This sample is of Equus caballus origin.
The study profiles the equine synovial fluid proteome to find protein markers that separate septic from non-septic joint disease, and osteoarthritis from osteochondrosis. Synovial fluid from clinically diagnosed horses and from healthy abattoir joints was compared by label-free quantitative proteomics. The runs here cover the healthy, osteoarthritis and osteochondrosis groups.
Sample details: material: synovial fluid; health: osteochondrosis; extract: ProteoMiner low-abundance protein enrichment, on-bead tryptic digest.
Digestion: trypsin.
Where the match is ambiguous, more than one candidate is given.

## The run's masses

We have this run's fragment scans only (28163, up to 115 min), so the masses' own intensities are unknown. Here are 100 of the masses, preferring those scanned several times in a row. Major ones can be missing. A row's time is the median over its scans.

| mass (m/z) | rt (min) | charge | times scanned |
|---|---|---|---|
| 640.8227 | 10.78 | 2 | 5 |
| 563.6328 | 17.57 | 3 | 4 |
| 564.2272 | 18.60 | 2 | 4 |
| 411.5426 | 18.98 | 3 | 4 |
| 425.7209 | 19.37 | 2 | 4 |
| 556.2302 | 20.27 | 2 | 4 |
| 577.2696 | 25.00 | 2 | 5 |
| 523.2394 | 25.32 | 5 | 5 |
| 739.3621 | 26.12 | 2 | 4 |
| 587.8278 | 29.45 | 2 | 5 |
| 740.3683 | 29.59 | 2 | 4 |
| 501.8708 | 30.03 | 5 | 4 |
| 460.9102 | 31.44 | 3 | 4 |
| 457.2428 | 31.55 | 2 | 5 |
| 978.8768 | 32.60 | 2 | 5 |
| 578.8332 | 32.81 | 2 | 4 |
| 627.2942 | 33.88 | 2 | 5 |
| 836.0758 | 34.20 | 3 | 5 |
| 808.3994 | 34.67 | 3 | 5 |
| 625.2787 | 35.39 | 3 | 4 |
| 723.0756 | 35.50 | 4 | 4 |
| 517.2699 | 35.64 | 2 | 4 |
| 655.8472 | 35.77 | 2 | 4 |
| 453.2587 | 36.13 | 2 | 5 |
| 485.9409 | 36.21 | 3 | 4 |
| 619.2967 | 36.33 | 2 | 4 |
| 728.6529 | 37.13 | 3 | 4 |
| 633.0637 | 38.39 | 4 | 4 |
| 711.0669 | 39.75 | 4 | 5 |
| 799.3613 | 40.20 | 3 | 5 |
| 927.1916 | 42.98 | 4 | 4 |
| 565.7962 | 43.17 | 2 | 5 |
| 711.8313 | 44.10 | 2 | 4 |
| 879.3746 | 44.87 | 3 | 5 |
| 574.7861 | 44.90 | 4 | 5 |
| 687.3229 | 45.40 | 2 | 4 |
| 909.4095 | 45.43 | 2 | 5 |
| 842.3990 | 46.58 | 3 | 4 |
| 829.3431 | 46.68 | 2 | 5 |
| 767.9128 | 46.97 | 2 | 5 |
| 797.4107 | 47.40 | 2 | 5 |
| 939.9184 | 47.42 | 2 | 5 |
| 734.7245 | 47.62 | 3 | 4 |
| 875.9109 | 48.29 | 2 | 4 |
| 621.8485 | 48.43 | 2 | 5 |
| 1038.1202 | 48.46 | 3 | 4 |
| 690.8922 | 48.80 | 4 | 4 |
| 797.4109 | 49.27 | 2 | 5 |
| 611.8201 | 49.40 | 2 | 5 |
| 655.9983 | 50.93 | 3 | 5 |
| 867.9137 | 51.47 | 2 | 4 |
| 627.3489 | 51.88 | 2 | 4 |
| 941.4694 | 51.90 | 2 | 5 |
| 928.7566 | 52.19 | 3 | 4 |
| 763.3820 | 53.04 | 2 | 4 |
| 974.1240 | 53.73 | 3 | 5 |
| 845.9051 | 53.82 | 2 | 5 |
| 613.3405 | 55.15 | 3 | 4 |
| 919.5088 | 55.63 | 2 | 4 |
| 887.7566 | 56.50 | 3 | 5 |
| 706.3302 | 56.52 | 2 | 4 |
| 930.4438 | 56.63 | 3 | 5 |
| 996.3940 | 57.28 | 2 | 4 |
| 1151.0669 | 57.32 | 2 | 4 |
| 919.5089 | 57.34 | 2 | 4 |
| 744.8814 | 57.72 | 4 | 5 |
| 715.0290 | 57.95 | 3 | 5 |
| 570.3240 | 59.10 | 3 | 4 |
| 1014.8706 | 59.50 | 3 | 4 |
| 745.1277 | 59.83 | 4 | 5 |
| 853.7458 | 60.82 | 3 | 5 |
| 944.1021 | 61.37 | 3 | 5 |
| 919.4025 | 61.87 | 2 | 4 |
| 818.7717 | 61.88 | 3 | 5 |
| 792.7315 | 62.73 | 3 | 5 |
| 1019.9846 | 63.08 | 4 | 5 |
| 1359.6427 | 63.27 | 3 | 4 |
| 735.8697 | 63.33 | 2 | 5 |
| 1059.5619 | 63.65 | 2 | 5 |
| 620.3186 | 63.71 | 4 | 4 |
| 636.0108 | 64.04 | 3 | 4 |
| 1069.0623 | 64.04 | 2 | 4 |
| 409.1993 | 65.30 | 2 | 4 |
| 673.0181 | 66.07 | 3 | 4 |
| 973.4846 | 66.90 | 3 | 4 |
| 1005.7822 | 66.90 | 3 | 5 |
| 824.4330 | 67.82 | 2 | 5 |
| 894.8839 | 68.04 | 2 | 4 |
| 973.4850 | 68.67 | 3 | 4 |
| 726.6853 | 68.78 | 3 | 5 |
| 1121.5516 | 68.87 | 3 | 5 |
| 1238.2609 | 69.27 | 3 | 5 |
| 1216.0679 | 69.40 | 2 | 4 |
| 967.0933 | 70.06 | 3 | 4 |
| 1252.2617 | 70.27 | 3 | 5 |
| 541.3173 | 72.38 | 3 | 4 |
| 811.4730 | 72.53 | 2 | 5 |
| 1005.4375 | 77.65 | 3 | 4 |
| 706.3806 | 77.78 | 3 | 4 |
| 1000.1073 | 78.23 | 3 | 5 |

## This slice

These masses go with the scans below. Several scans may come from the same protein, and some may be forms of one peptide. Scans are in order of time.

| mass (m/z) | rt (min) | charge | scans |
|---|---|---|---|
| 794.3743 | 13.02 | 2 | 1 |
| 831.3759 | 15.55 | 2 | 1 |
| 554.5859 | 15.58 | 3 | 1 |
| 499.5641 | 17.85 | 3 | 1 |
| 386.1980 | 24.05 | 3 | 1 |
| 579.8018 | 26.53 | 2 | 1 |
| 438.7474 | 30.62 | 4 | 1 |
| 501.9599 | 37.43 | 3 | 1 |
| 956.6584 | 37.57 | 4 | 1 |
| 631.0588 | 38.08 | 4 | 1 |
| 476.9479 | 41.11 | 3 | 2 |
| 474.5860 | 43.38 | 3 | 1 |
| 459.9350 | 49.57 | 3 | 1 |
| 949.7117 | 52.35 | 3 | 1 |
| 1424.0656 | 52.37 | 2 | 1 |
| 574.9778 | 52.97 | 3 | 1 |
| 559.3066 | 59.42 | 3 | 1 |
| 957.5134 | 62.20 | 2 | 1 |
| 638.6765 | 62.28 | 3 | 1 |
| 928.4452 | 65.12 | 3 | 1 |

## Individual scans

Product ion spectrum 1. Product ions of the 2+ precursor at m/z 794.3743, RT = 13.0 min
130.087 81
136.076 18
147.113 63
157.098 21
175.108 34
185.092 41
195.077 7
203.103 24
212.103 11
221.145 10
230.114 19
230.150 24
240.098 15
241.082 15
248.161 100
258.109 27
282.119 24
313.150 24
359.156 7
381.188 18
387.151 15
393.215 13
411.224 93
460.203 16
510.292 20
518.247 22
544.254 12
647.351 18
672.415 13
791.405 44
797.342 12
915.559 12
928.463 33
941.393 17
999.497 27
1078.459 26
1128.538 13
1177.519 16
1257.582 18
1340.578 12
Likeliest peptide: TTQEEAHGSHVYTK - high
From: Alpha-2-macroglobulin (A2M, F6QAD8)
Interpreted peaks: 248.161 (y2), 411.224 (y3), 130.087 (y1-NH3), 147.113 (y1), 791.405 (y7), 185.092 (b2-H2O), 175.108 (a2), 928.463 (y8), 999.497 (y9), 258.109 (internal QE), 1078.459 (b10), 282.119 (internal HGS), 230.150 (y2-H2O), 313.150 (b3-H2O), 203.103 (b2), 510.292 (y4), 230.114 (internal TQ), 136.076 (imm(Y)), 381.188 (internal GSHV), 647.351 (y5), 1257.582 (y11), 941.393 (b9), 1177.519 (b11), 460.203 (b4), 240.098 (internal QE-H2O), 387.151 (internal QEE), 393.215 (y3-H2O), 1128.538 (y10), 1340.578 (b12), 797.342 (b7), 212.103 (internal TQ-H2O), 359.156 (internal TQE)

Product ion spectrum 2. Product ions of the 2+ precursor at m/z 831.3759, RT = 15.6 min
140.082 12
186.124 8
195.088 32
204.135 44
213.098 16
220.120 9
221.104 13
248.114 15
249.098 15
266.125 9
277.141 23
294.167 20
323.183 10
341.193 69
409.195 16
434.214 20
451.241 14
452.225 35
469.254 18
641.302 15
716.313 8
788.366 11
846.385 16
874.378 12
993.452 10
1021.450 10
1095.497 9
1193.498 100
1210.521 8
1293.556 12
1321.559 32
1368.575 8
Likeliest peptide: HRDGSYSAFGDQHGK - high
From: Alpha-2-macroglobulin (A2M, F6QAD8)
Interpreted peaks: 1193.498 (b11), 341.193 (y3), 204.135 (y2), 452.225 (y4-NH3), 1321.559 (b12), 195.088 (internal HG), 277.141 (b2-NH3), 294.167 (b2), 469.254 (y4), 846.385 (a8), 409.195 (b3), 641.302 (y6), 451.241 (y4-H2O), 1293.556 (a12), 874.378 (b8), 788.366 (y7), 993.452 (a9), 323.183 (y3-H2O), 1021.450 (b9), 266.125 (internal QH), 716.313 (b6), 186.124 (y2-H2O), 1368.575 (y13)

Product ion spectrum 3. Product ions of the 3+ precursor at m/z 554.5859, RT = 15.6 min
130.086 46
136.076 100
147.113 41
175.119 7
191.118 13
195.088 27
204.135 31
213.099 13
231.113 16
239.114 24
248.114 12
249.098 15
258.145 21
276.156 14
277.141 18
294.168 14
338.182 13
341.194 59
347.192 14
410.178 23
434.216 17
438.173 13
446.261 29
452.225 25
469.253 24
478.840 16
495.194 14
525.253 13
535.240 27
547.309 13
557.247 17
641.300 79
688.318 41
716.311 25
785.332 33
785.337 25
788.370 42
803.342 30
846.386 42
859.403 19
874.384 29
Same neutral mass as scan 2, at another charge and at about the same time. Recurring here: scan 2's b2, b6, b8, y2, y3, y4, y6 and y7.
Likeliest peptide: HRDGSYSAFGDQHGK - high
From: Alpha-2-macroglobulin (A2M, F6QAD8)
Interpreted peaks: 136.076 (imm(Y)), 641.300 (y6), 341.194 (y3), 130.086 (y1-NH3), 846.386 (a8), 788.370 (y7), 688.318 (a6), 147.113 (y1), 785.332 (b7-H2O), 204.135 (y2), 803.342 (b7), 874.384 (b8), 535.240 (b5-H2O), 195.088 (internal HG), 716.311 (b6), 452.225 (y4-NH3), 469.253 (y4), 859.403 (y8), 277.141 (b2-NH3), 276.156 (b2-H2O), 294.168 (b2), 438.173 (internal GDQH)

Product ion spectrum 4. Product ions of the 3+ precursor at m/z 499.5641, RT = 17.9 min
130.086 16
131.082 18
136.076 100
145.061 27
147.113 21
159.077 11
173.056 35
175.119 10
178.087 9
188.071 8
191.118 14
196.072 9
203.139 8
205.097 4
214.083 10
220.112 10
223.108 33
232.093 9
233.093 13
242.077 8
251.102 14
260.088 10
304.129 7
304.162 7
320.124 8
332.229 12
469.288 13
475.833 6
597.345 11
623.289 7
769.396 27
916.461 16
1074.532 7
Likeliest peptide: DGSYSAFGDQHGKK - high
From: Alpha-2-macroglobulin (A2M, F6QAD8)
Interpreted peaks: 136.076 (imm(Y)), 173.056 (b2), 223.108 (internal SY-CO), 769.396 (y7), 145.061 (a2), 147.113 (y1), 131.082 (internal SA-CO), 916.461 (y8), 130.086 (y1-NH3), 251.102 (internal SY), 233.093 (internal SY-H2O), 469.288 (y4), 332.229 (y3), 159.077 (internal SA), 597.345 (y5), 260.088 (b3), 232.093 (a3), 320.124 (internal FGD), 242.077 (b3-H2O), 1074.532 (y10), 205.097 (internal FG)

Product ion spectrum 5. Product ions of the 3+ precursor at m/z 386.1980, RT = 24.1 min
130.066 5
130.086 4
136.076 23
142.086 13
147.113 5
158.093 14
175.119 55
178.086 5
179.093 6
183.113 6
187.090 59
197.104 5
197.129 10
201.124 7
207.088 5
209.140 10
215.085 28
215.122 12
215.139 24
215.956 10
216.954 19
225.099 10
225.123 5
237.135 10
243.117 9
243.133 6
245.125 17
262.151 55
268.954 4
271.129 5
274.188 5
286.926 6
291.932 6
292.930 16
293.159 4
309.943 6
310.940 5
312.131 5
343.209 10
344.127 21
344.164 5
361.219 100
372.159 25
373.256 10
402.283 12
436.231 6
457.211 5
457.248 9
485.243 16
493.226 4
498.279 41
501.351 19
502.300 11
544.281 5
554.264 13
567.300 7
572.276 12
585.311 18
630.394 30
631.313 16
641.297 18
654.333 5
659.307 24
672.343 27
Likeliest peptide: M[Oxidation]LE[Dehydrated]LSSHVSR - medium
From: Alpha-2-macroglobulin (A2M, F6QAD8), if the peptide is right
Interpreted peaks: 361.219 (y3), 175.119 (y1), 262.151 (y2), 498.279 (y4), 672.343 (y6), 372.159 (b3), 659.307 (b6), 585.311 (y5), 641.297 (b6-H2O), 245.125 (y2-NH3), 485.243 (b4), 631.313 (a6), 158.093 (y1-NH3), 554.264 (b5-H2O), 572.276 (b5), 197.129 (b2-CH4SO), 237.135 (internal HV), 225.099 (internal SH), 343.209 (y3-H2O), 209.140 (internal HV-CO), 243.117 (b2-H2O), 457.248 (a4), 201.124 (internal LS), 567.300 (y5-H2O), 183.113 (internal LS-H2O), 207.088 (internal SH-H2O), 654.333 (y6-H2O), 544.281 (a5), 312.131 (internal SSH), 225.123 (internal LE[Dehydrated]), 197.104 (internal SH-CO), 344.164 (a3), 293.159 (y5++)

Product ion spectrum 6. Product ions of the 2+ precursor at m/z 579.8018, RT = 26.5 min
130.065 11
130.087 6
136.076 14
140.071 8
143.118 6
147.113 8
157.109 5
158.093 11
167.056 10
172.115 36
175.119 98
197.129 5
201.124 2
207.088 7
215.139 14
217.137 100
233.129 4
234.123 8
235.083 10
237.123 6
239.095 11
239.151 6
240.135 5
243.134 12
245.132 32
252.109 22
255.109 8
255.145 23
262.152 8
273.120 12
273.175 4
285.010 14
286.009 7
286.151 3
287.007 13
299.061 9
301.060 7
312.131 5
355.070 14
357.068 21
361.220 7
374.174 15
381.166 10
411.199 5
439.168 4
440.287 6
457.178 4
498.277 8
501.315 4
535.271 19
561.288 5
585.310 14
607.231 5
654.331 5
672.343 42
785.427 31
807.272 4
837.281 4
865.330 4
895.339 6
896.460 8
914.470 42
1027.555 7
Likeliest peptide: MLELSSHVSR - high
From: Alpha-2-macroglobulin (A2M, F6QAD8)
Interpreted peaks: 217.137 (a2), 175.119 (y1), 914.470 (y8), 672.343 (y6), 245.132 (b2), 785.427 (y7), 374.174 (b3), 585.310 (y5), 215.139 (internal LE-CO), 243.134 (internal LE), 158.093 (y1-NH3), 896.460 (y8-H2O), 498.277 (y4), 262.152 (y2), 1027.555 (y9), 361.220 (y3), 157.109 (y1-H2O), 312.131 (internal SSH), 411.199 (internal SSHV), 654.331 (y6-H2O), 201.124 (internal LS)

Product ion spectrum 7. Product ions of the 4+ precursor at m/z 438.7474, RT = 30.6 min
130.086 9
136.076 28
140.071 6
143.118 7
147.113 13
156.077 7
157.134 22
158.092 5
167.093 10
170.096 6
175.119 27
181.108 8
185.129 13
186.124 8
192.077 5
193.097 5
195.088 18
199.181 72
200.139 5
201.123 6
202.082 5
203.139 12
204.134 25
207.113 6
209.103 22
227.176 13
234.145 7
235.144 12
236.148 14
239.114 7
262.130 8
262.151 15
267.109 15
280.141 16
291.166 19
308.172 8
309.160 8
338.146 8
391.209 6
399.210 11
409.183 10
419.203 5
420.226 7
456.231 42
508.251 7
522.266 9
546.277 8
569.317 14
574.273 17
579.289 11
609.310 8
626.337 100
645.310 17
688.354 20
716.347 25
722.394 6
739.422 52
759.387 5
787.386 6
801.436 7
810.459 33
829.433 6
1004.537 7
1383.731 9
Likeliest peptide: IIAAHELGHALGLGHSR - high
From: Matrix metalloproteinase-19 (MMP19, A0A9L0TG68)
Interpreted peaks: 626.337 (y6), 199.181 (a2), 739.422 (y7), 456.231 (y4), 810.459 (y8), 175.119 (y1), 157.134 (internal IA-CO), 209.103 (internal AH), 195.088 (internal GH), 280.141 (internal AAH), 262.151 (y2), 267.109 (internal HE), 569.317 (y5), 185.129 (internal IA), 227.176 (b2), 399.210 (y3), 167.093 (internal GH-CO), 409.183 (internal AAHE), 1383.731 (y13), 609.310 (y6-NH3), 308.172 (internal LGH), 338.146 (internal AHE), 181.108 (internal AH-CO), 239.114 (internal HE-CO), 1004.537 (y10), 722.394 (y7-NH3), 158.092 (y1-NH3)

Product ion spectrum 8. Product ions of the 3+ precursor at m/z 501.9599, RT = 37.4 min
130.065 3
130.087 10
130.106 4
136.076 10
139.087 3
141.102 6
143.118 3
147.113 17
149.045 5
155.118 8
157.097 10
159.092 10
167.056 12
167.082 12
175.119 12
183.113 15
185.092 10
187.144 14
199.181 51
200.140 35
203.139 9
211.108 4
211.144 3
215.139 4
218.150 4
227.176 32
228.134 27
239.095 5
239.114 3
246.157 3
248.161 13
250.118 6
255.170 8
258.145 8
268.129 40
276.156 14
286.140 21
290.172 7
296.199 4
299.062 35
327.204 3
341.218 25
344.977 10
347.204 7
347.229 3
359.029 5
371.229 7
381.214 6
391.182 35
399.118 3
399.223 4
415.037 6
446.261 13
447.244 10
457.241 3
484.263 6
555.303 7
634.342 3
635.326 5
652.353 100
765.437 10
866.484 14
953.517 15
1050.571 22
Likeliest peptide: ILNLPSTLPAHTAR - high
From: Matrix metalloproteinase-19 (MMP19, A0A9L0TG68)
Interpreted peaks: 652.353 (y6), 199.181 (a2), 268.129 (internal PST-H2O), 227.176 (b2), 341.218 (b3), 1050.571 (y10), 286.140 (internal PST), 953.517 (y9), 866.484 (y8), 175.119 (y1), 765.437 (y7), 347.204 (y3), 555.303 (y5), 484.263 (y4), 635.326 (y6-NH3), 399.223 (internal LPST), 634.342 (y6-H2O), 246.157 (y2)

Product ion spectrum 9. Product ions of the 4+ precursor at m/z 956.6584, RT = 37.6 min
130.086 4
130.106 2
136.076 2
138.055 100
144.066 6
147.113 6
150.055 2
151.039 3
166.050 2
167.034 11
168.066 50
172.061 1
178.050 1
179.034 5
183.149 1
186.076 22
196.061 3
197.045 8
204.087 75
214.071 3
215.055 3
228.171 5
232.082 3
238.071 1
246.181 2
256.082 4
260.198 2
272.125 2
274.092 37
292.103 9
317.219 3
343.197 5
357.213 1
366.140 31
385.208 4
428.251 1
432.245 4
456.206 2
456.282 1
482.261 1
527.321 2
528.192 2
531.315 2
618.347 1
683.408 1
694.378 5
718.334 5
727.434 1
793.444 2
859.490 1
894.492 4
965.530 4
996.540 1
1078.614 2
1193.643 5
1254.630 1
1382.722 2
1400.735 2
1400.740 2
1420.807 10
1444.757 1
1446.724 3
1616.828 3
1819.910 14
Likeliest peptide: YLN[Glycan:HexNAc4Hex5NeuAc2]ETHQLTQEIK picked at isotope +2 - fairly high
From: Alpha-2-macroglobulin (A2M, F6QAD8)
Interpreted peaks: 138.055 (ox HexNAc fragment), 204.087 (ox HexNAc), 168.066 (ox HexNAc-2H2O), 274.092 (ox NeuAc-H2O), 366.140 (ox HexHexNAc), 186.076 (ox HexNAc-H2O), 1819.910 (Y1), 292.103 (ox NeuAc), 147.113 (y1), 144.066 (ox HexNAc fragment), 343.197 (internal QLT), 130.086 (y1-NH3), 1616.828 (Y0), 136.076 (imm(Y)), 528.192 (ox Hex2HexNAc), 260.198 (y2), 357.213 (y6-H2O++), 859.490 (y7), 996.540 (y8), 618.347 (y5)

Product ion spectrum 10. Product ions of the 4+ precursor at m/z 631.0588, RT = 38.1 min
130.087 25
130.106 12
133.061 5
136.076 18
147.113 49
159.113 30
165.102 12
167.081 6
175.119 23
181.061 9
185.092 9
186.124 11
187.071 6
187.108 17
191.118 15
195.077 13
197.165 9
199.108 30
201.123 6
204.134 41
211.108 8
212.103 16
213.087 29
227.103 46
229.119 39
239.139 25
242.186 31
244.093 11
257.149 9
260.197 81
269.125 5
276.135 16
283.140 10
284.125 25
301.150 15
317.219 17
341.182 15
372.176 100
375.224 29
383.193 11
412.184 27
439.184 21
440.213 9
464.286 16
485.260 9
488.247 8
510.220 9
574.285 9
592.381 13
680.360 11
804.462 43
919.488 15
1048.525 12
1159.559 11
Likeliest peptide: DPAQSAALVSC[Carbamidomethyl]GPPEAHELMAAIGK picked at isotope +1 - medium / DPAQ[Deamidated]SAALVSC[Carbamidomethyl]GPPEAHELMAAIGK - very low
From: Uncharacterized protein (A0A3Q2I765)
Interpreted peaks (best match): 147.113 (y1), 204.134 (y2), 159.113 (y3++), 213.087 (b2), 412.184 (b4), 130.087 (y1-NH3), 284.125 (b3), 187.108 (y2-NH3), 317.219 (y3), 195.077 (b2-H2O), 186.124 (y2-H2O), 485.260 (y9++), 185.092 (a2)

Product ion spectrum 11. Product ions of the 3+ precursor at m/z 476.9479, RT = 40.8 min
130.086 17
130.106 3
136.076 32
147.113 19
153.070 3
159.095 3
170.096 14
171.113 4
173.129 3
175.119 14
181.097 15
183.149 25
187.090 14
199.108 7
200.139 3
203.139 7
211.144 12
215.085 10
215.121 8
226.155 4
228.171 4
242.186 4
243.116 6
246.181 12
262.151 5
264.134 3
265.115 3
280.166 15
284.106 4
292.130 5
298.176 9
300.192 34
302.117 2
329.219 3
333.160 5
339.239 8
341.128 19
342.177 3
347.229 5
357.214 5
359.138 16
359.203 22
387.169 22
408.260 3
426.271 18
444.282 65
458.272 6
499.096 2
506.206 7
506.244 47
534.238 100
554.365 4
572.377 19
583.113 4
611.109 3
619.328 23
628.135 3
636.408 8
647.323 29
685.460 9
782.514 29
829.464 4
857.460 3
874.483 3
Likeliest peptide: M[Oxidation]IS[Dehydrated]GFIPLKPTVK - medium
From: Alpha-2-macroglobulin (A2M, F6QAD8), if the peptide is right
Interpreted peaks: 534.238 (b5), 444.282 (y4), 506.244 (a5), 782.514 (y7), 647.323 (b6), 183.149 (internal IP-CO), 619.328 (a6), 387.169 (b4), 147.113 (y1), 572.377 (y5), 426.271 (y4-H2O), 130.086 (y1-NH3), 280.166 (internal PTV-H2O), 181.097 (internal PT-H2O), 246.181 (y2), 211.144 (internal IP), 685.460 (y6), 298.176 (internal PTV), 339.239 (internal PLK), 636.408 (internal PLKPTV), 199.108 (internal PT), 243.116 (b2-H2O), 347.229 (y3), 226.155 (internal KP), 554.365 (y5-H2O), 171.113 (internal PT-CO), 242.186 (internal LK), 829.464 (a8), 228.171 (y2-H2O), 329.219 (y3-H2O), 857.460 (b8)

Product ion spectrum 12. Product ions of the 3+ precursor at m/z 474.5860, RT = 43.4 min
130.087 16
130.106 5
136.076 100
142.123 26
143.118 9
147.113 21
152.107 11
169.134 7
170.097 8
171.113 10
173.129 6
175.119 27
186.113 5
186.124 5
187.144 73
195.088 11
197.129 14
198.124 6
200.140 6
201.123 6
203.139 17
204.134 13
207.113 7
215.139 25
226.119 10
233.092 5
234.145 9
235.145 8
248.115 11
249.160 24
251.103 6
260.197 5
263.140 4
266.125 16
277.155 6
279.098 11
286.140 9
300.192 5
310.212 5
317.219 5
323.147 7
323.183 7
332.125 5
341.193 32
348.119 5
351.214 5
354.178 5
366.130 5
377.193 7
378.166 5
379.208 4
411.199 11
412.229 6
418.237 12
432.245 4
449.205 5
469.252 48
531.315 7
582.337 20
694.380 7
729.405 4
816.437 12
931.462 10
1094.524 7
Likeliest peptide: YAHLDKYLGDVK - fairly high
From: Ectonucleotide pyrophosphatase/phosphodiesterase family member 1 (ENPP1, A0A9L0T152)
Interpreted peaks: 136.076 (imm(Y)), 469.252 (y8++), 147.113 (y1), 130.087 (y1-NH3), 286.140 (internal LGD), 531.315 (y5), 207.113 (a2), 694.380 (y6), 449.205 (internal YLGD)

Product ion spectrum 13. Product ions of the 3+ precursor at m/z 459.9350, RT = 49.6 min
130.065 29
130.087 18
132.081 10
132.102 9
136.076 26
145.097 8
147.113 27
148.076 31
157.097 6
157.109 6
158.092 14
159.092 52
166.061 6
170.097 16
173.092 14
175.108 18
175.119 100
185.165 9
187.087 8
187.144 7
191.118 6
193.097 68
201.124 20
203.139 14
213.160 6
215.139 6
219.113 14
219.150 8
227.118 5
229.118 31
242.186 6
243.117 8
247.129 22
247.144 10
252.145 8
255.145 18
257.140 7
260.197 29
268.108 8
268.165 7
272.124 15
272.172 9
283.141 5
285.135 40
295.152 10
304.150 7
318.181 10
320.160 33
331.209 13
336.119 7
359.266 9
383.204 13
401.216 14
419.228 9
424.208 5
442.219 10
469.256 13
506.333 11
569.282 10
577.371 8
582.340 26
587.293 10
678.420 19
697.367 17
Likeliest peptide: KGNTWLTAFVLK - high
From: Alpha-2-macroglobulin (A2M, F6QAD8)
Interpreted peaks: 159.092 (imm(W)), 320.160 (internal TAF), 260.197 (y2), 147.113 (y1), 678.420 (y6), 130.087 (y1-NH3), 401.216 (b4), 383.204 (b4-H2O), 506.333 (y4), 587.293 (b5), 318.181 (internal AFV), 569.282 (b5-H2O), 272.172 (a3), 359.266 (y3), 419.228 (internal TAFV), 577.371 (y5), 242.186 (y2-H2O), 283.141 (b3-NH3)

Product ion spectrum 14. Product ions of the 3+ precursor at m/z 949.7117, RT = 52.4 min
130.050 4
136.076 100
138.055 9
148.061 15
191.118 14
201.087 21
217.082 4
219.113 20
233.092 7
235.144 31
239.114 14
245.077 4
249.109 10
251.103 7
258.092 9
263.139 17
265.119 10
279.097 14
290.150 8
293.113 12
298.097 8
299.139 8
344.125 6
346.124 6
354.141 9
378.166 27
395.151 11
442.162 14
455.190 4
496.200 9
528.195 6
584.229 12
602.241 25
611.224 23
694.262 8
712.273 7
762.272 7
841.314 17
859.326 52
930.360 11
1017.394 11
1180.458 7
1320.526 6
Likeliest peptide: VYDYYETDEAAFAEYSAPC[Carbamidomethyl]HTDTE - fairly high
From: Alpha-2-macroglobulin (A2M, F6QAD8)
Interpreted peaks: 136.076 (imm(Y)), 859.326 (y7), 235.144 (a2), 378.166 (b3), 602.241 (y5), 611.224 (internal PC[Carbamidomethyl]HTD), 201.087 (internal EA), 219.113 (internal AF), 841.314 (y7-H2O), 263.139 (b2), 148.061 (y1), 442.162 (internal YDY), 239.114 (internal HT), 279.097 (internal YD), 191.118 (internal AF-CO), 584.229 (y5-H2O), 293.113 (internal YE), 1017.394 (y9), 395.151 (internal PC[Carbamidomethyl]H), 930.360 (y8), 265.119 (internal YE-CO), 249.109 (y2), 258.092 (internal PC[Carbamidomethyl]), 496.200 (internal PC[Carbamidomethyl]HT), 354.141 (internal HTD), 298.097 (internal C[Carbamidomethyl]H), 290.150 (internal AAF), 762.272 (y6), 1180.458 (y10), 233.092 (internal YS-H2O), 251.103 (internal YS), 712.273 (internal PC[Carbamidomethyl]HTDT), 1320.526 (b11), 346.124 (y3-H2O), 245.077 (internal DE), 455.190 (internal HTDT), 217.082 (internal TD), 130.050 (y1-H2O)

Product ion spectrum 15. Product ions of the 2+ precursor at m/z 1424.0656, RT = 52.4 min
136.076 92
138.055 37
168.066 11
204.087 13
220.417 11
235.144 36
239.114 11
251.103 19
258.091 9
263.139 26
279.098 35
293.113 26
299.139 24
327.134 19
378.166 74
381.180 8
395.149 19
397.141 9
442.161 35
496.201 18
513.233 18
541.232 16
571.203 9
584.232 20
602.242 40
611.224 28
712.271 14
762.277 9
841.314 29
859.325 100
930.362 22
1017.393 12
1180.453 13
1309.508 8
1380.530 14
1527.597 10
The same neutral mass as scan 14, at another charge and at about the same time. The peaks in common include that scan's b2, b3, y5, y6, y7, y8, y9 and y10.
Likeliest peptide: VYDYYETDEAAFAEYSAPC[Carbamidomethyl]HTDTE - high
From: Alpha-2-macroglobulin (A2M, F6QAD8)
Interpreted peaks: 859.325 (y7), 136.076 (imm(Y)), 378.166 (b3), 602.242 (y5), 235.144 (a2), 279.098 (internal YD), 442.161 (internal YDY), 841.314 (y7-H2O), 611.224 (internal PC[Carbamidomethyl]HTD), 293.113 (internal YE), 263.139 (b2), 299.139 (internal YY-CO), 930.362 (y8), 584.232 (y5-H2O), 327.134 (internal YY), 395.149 (internal PC[Carbamidomethyl]H), 251.103 (internal YS), 496.201 (internal PC[Carbamidomethyl]HT), 513.233 (a4), 541.232 (b4), 712.271 (internal PC[Carbamidomethyl]HTDT), 1380.530 (y12), 1180.453 (y10), 1017.393 (y9), 239.114 (internal HT), 1527.597 (y13), 571.203 (internal DYYE), 762.277 (y6), 258.091 (internal PC[Carbamidomethyl]), 1309.508 (y11)

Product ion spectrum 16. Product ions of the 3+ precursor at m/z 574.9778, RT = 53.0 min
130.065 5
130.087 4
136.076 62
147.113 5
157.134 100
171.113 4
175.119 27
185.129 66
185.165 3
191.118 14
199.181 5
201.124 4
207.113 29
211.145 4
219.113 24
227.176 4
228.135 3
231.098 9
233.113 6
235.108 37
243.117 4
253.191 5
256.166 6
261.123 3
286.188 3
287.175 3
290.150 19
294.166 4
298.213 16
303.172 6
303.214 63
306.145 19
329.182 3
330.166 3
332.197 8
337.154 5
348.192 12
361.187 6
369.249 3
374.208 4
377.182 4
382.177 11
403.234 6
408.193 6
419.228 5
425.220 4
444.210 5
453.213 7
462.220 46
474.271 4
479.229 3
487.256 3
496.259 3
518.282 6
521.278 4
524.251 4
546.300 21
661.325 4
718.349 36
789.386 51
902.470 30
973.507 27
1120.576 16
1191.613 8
Likeliest peptide: ALLAYAFALAGDQDKR - high
From: Alpha-2-macroglobulin (A2M, F6QAD8)
Interpreted peaks: 157.134 (a2), 185.129 (b2), 303.214 (y2), 136.076 (imm(Y)), 789.386 (y7), 235.108 (internal AY), 718.349 (y6), 902.470 (y8), 207.113 (internal AY-CO), 973.507 (y9), 175.119 (y1), 219.113 (internal AF), 546.300 (y4), 290.150 (internal AFA), 306.145 (internal AYA), 1120.576 (y10), 298.213 (b3), 191.118 (internal AF-CO), 348.192 (internal LAY), 382.177 (internal YAF), 332.197 (internal FAL), 1191.613 (y11), 453.213 (internal AYAF), 256.166 (internal ALA), 403.234 (internal AFAL), 199.181 (internal LL-CO), 419.228 (internal LAYA), 227.176 (internal LL), 661.325 (y5), 369.249 (b4), 286.188 (y2-NH3), 487.256 (y9++)

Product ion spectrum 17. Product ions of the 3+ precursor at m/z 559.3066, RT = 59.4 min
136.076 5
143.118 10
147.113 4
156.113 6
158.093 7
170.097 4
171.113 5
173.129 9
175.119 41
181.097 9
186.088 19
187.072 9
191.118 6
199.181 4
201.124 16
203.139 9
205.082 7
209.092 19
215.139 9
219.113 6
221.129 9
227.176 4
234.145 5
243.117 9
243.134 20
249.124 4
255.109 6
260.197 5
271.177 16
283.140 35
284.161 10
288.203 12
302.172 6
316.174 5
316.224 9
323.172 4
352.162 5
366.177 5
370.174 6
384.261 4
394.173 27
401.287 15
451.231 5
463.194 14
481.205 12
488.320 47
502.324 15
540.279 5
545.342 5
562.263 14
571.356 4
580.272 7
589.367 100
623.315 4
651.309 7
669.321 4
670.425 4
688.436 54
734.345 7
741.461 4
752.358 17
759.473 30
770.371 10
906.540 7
Likeliest peptide: EPGQSVATFAVTSLLR - medium
Interpreted peaks: 589.367 (y5), 688.436 (y6), 488.320 (y4), 175.119 (y1), 283.140 (internal PGQ), 759.473 (y7), 394.173 (b4-H2O), 186.088 (internal GQ), 209.092 (b2-H2O), 752.358 (b8-H2O), 271.177 (y2-NH3), 201.124 (internal VT), 401.287 (y3), 481.205 (b5-H2O), 288.203 (y2), 770.371 (b8), 143.118 (internal VA-CO), 284.161 (internal TSL-H2O), 173.129 (internal VT-CO), 221.129 (internal TF-CO), 906.540 (y8), 580.272 (b6-H2O), 651.309 (b7-H2O), 158.093 (y1-NH3), 219.113 (internal FA), 191.118 (internal FA-CO), 302.172 (internal TSL), 370.174 (internal PGQS), 171.113 (internal VA), 540.279 (internal PGQSVA), 669.321 (b7), 670.425 (y6-H2O), 199.181 (internal LL-CO), 571.356 (y5-H2O), 741.461 (y7-H2O), 249.124 (internal TF), 227.176 (internal LL), 384.261 (y3-NH3)

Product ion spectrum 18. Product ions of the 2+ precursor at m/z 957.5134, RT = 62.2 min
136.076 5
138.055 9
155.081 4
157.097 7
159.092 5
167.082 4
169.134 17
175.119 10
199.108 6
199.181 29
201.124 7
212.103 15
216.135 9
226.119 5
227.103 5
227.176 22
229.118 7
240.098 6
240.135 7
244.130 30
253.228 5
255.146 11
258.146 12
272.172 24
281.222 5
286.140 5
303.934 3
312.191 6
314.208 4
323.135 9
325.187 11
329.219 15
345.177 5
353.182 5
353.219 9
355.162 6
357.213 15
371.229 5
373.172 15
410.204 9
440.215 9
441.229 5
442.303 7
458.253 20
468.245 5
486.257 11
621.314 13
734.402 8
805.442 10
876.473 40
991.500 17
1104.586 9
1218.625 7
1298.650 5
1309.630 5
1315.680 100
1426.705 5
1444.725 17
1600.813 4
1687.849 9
Likeliest peptide: ILSGVEPNLDAALYWPR - high
From: Matrix metalloproteinase-19 (MMP19, A0A9L0TG68)
Interpreted peaks: 1315.680 (y11), 876.473 (y7), 244.130 (internal SGV), 199.181 (a2), 272.172 (y2), 227.176 (b2), 458.253 (y3), 1444.725 (y12), 991.500 (y8), 373.172 (internal SGVE), 212.103 (internal PN), 357.213 (internal LSGV), 621.314 (y4), 258.146 (internal LSG), 325.187 (internal PNL), 255.146 (y2-NH3), 175.119 (y1), 805.442 (y6), 1687.849 (y15), 1104.586 (y9), 440.215 (internal VEPN), 353.219 (b4-H2O), 734.402 (y5), 240.135 (internal LSG-H2O), 201.124 (internal LS), 157.097 (internal GV), 229.118 (internal VE), 1218.625 (y10), 199.108 (internal EP-CO), 441.229 (y3-NH3), 227.103 (internal EP), 159.092 (imm(W)), 226.119 (internal SGV-H2O), 371.229 (b4), 136.076 (imm(Y)), 286.140 (internal GVE), 1426.705 (y12-H2O), 1298.650 (y11-NH3), 314.208 (b3), 1600.813 (y14)

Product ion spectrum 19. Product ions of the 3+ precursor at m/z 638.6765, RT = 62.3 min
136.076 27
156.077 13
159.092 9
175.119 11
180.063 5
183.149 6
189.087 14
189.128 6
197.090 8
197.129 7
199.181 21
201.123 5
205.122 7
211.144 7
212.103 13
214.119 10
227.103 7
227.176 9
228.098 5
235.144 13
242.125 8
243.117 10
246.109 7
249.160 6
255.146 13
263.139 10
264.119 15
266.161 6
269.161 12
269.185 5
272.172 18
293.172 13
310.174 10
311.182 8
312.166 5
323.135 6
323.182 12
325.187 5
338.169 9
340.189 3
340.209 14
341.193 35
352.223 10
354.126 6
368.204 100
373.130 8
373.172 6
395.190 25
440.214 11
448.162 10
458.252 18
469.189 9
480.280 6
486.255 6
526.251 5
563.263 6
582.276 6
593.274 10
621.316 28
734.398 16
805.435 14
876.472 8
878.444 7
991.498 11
The same neutral mass as scan 18, in a different charge state and at about the same time. Shared peaks include scan 18's y1, y2, y3, y4, y5, y6, y7 and y8.
Likeliest peptide: ILSGVEPNLDAALYWPR - high
From: Matrix metalloproteinase-19 (MMP19, A0A9L0TG68)
Interpreted peaks: 621.316 (y4), 136.076 (imm(Y)), 199.181 (a2), 458.252 (y3), 272.172 (y2), 734.398 (y5), 805.435 (y6), 255.146 (y2-NH3), 440.214 (internal VEPN), 991.498 (y8), 175.119 (y1), 227.176 (b2), 159.092 (imm(W)), 876.472 (y7), 373.172 (internal SGVE), 325.187 (internal PNL)

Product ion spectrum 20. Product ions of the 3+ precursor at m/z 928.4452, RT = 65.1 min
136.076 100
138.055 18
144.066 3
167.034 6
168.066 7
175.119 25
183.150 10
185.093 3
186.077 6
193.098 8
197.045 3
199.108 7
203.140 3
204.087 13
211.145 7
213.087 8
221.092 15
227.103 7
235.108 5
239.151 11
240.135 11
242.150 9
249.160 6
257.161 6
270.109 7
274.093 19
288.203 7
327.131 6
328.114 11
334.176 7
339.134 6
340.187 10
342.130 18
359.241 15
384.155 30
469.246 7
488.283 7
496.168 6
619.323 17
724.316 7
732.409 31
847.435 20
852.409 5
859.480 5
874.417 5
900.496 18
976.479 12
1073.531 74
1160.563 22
Likeliest peptide: YGYLQKPLEGPDDFSPEDIMEALR - high
From: Matrix metalloproteinase-19 (MMP19, A0A9L0TG68)
Interpreted peaks: 136.076 (imm(Y)), 1073.531 (y9), 732.409 (y6), 384.155 (b3), 175.119 (y1), 1160.563 (y10), 847.435 (y7), 342.130 (internal PED), 619.323 (y5), 359.241 (y3), 221.092 (b2), 976.479 (y8), 328.114 (internal PDD), 340.187 (internal PLE), 183.150 (internal PL-CO), 242.150 (internal LQ), 193.098 (a2), 213.087 (internal PD), 488.283 (y4), 227.103 (internal PE), 211.145 (internal PL), 288.203 (y2), 270.109 (internal GPD), 334.176 (internal GYL), 199.108 (internal PE-CO), 257.161 (internal QK), 235.108 (internal FS), 185.093 (internal SP)

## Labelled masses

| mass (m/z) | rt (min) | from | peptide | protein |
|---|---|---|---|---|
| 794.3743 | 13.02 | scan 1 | TTQEEAHGSHVYTK | A2M |
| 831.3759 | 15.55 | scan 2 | HRDGSYSAFGDQHGK | A2M |
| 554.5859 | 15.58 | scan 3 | HRDGSYSAFGDQHGK | A2M |
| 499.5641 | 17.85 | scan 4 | DGSYSAFGDQHGKK | A2M |
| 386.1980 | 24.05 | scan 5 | M[Oxidation]LE[Dehydrated]LSSHVSR (uncertain) | A2M, if the peptide is right |
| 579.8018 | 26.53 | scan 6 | MLELSSHVSR | A2M |
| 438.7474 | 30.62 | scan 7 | IIAAHELGHALGLGHSR | MMP19 |
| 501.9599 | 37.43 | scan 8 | ILNLPSTLPAHTAR | MMP19 |
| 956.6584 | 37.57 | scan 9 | YLN[Glycan:HexNAc4Hex5NeuAc2]ETHQLTQEIK picked at isotope +2 | A2M |
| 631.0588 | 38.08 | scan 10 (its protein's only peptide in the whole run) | DPAQSAALVSC[Carbamidomethyl]GPPEAHELMAAIGK picked at isotope +1 (uncertain) | Uncharacterized protein (A0A3Q2I765) (rests on one peptide) |
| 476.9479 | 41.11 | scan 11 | M[Oxidation]IS[Dehydrated]GFIPLKPTVK (uncertain) | A2M, if the peptide is right |
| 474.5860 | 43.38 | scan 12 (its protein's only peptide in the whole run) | YAHLDKYLGDVK | ENPP1 (rests on one peptide) |
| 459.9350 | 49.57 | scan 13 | KGNTWLTAFVLK | A2M |
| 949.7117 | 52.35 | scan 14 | VYDYYETDEAAFAEYSAPC[Carbamidomethyl]HTDTE | A2M |
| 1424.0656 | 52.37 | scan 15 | VYDYYETDEAAFAEYSAPC[Carbamidomethyl]HTDTE | A2M |
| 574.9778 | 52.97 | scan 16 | ALLAYAFALAGDQDKR | A2M |
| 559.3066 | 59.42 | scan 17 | EPGQSVATFAVTSLLR (uncertain) | - |
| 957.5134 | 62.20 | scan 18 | ILSGVEPNLDAALYWPR | MMP19 |
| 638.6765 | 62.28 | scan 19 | ILSGVEPNLDAALYWPR | MMP19 |
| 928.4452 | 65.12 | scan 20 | YGYLQKPLEGPDDFSPEDIMEALR | MMP19 |

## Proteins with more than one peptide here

- Scans 1, 2, 3, 4, 6, 9, 13, 14, 15 and 16: 8 peptides of Alpha-2-macroglobulin (A2M, F6QAD8). These scans cover residues 984-996, 1015-1042, 1129-1158, 1393-1402 and 1444-1467 of its 1467 residues. Scans 5 and 11 may belong here too.
- Scans 7, 8, 18, 19 and 20: 4 peptides of Matrix metalloproteinase-19 (MMP19, A0A9L0TG68). These scans cover residues 100-123, 178-191, 273-289 and 436-452 of its 559 residues.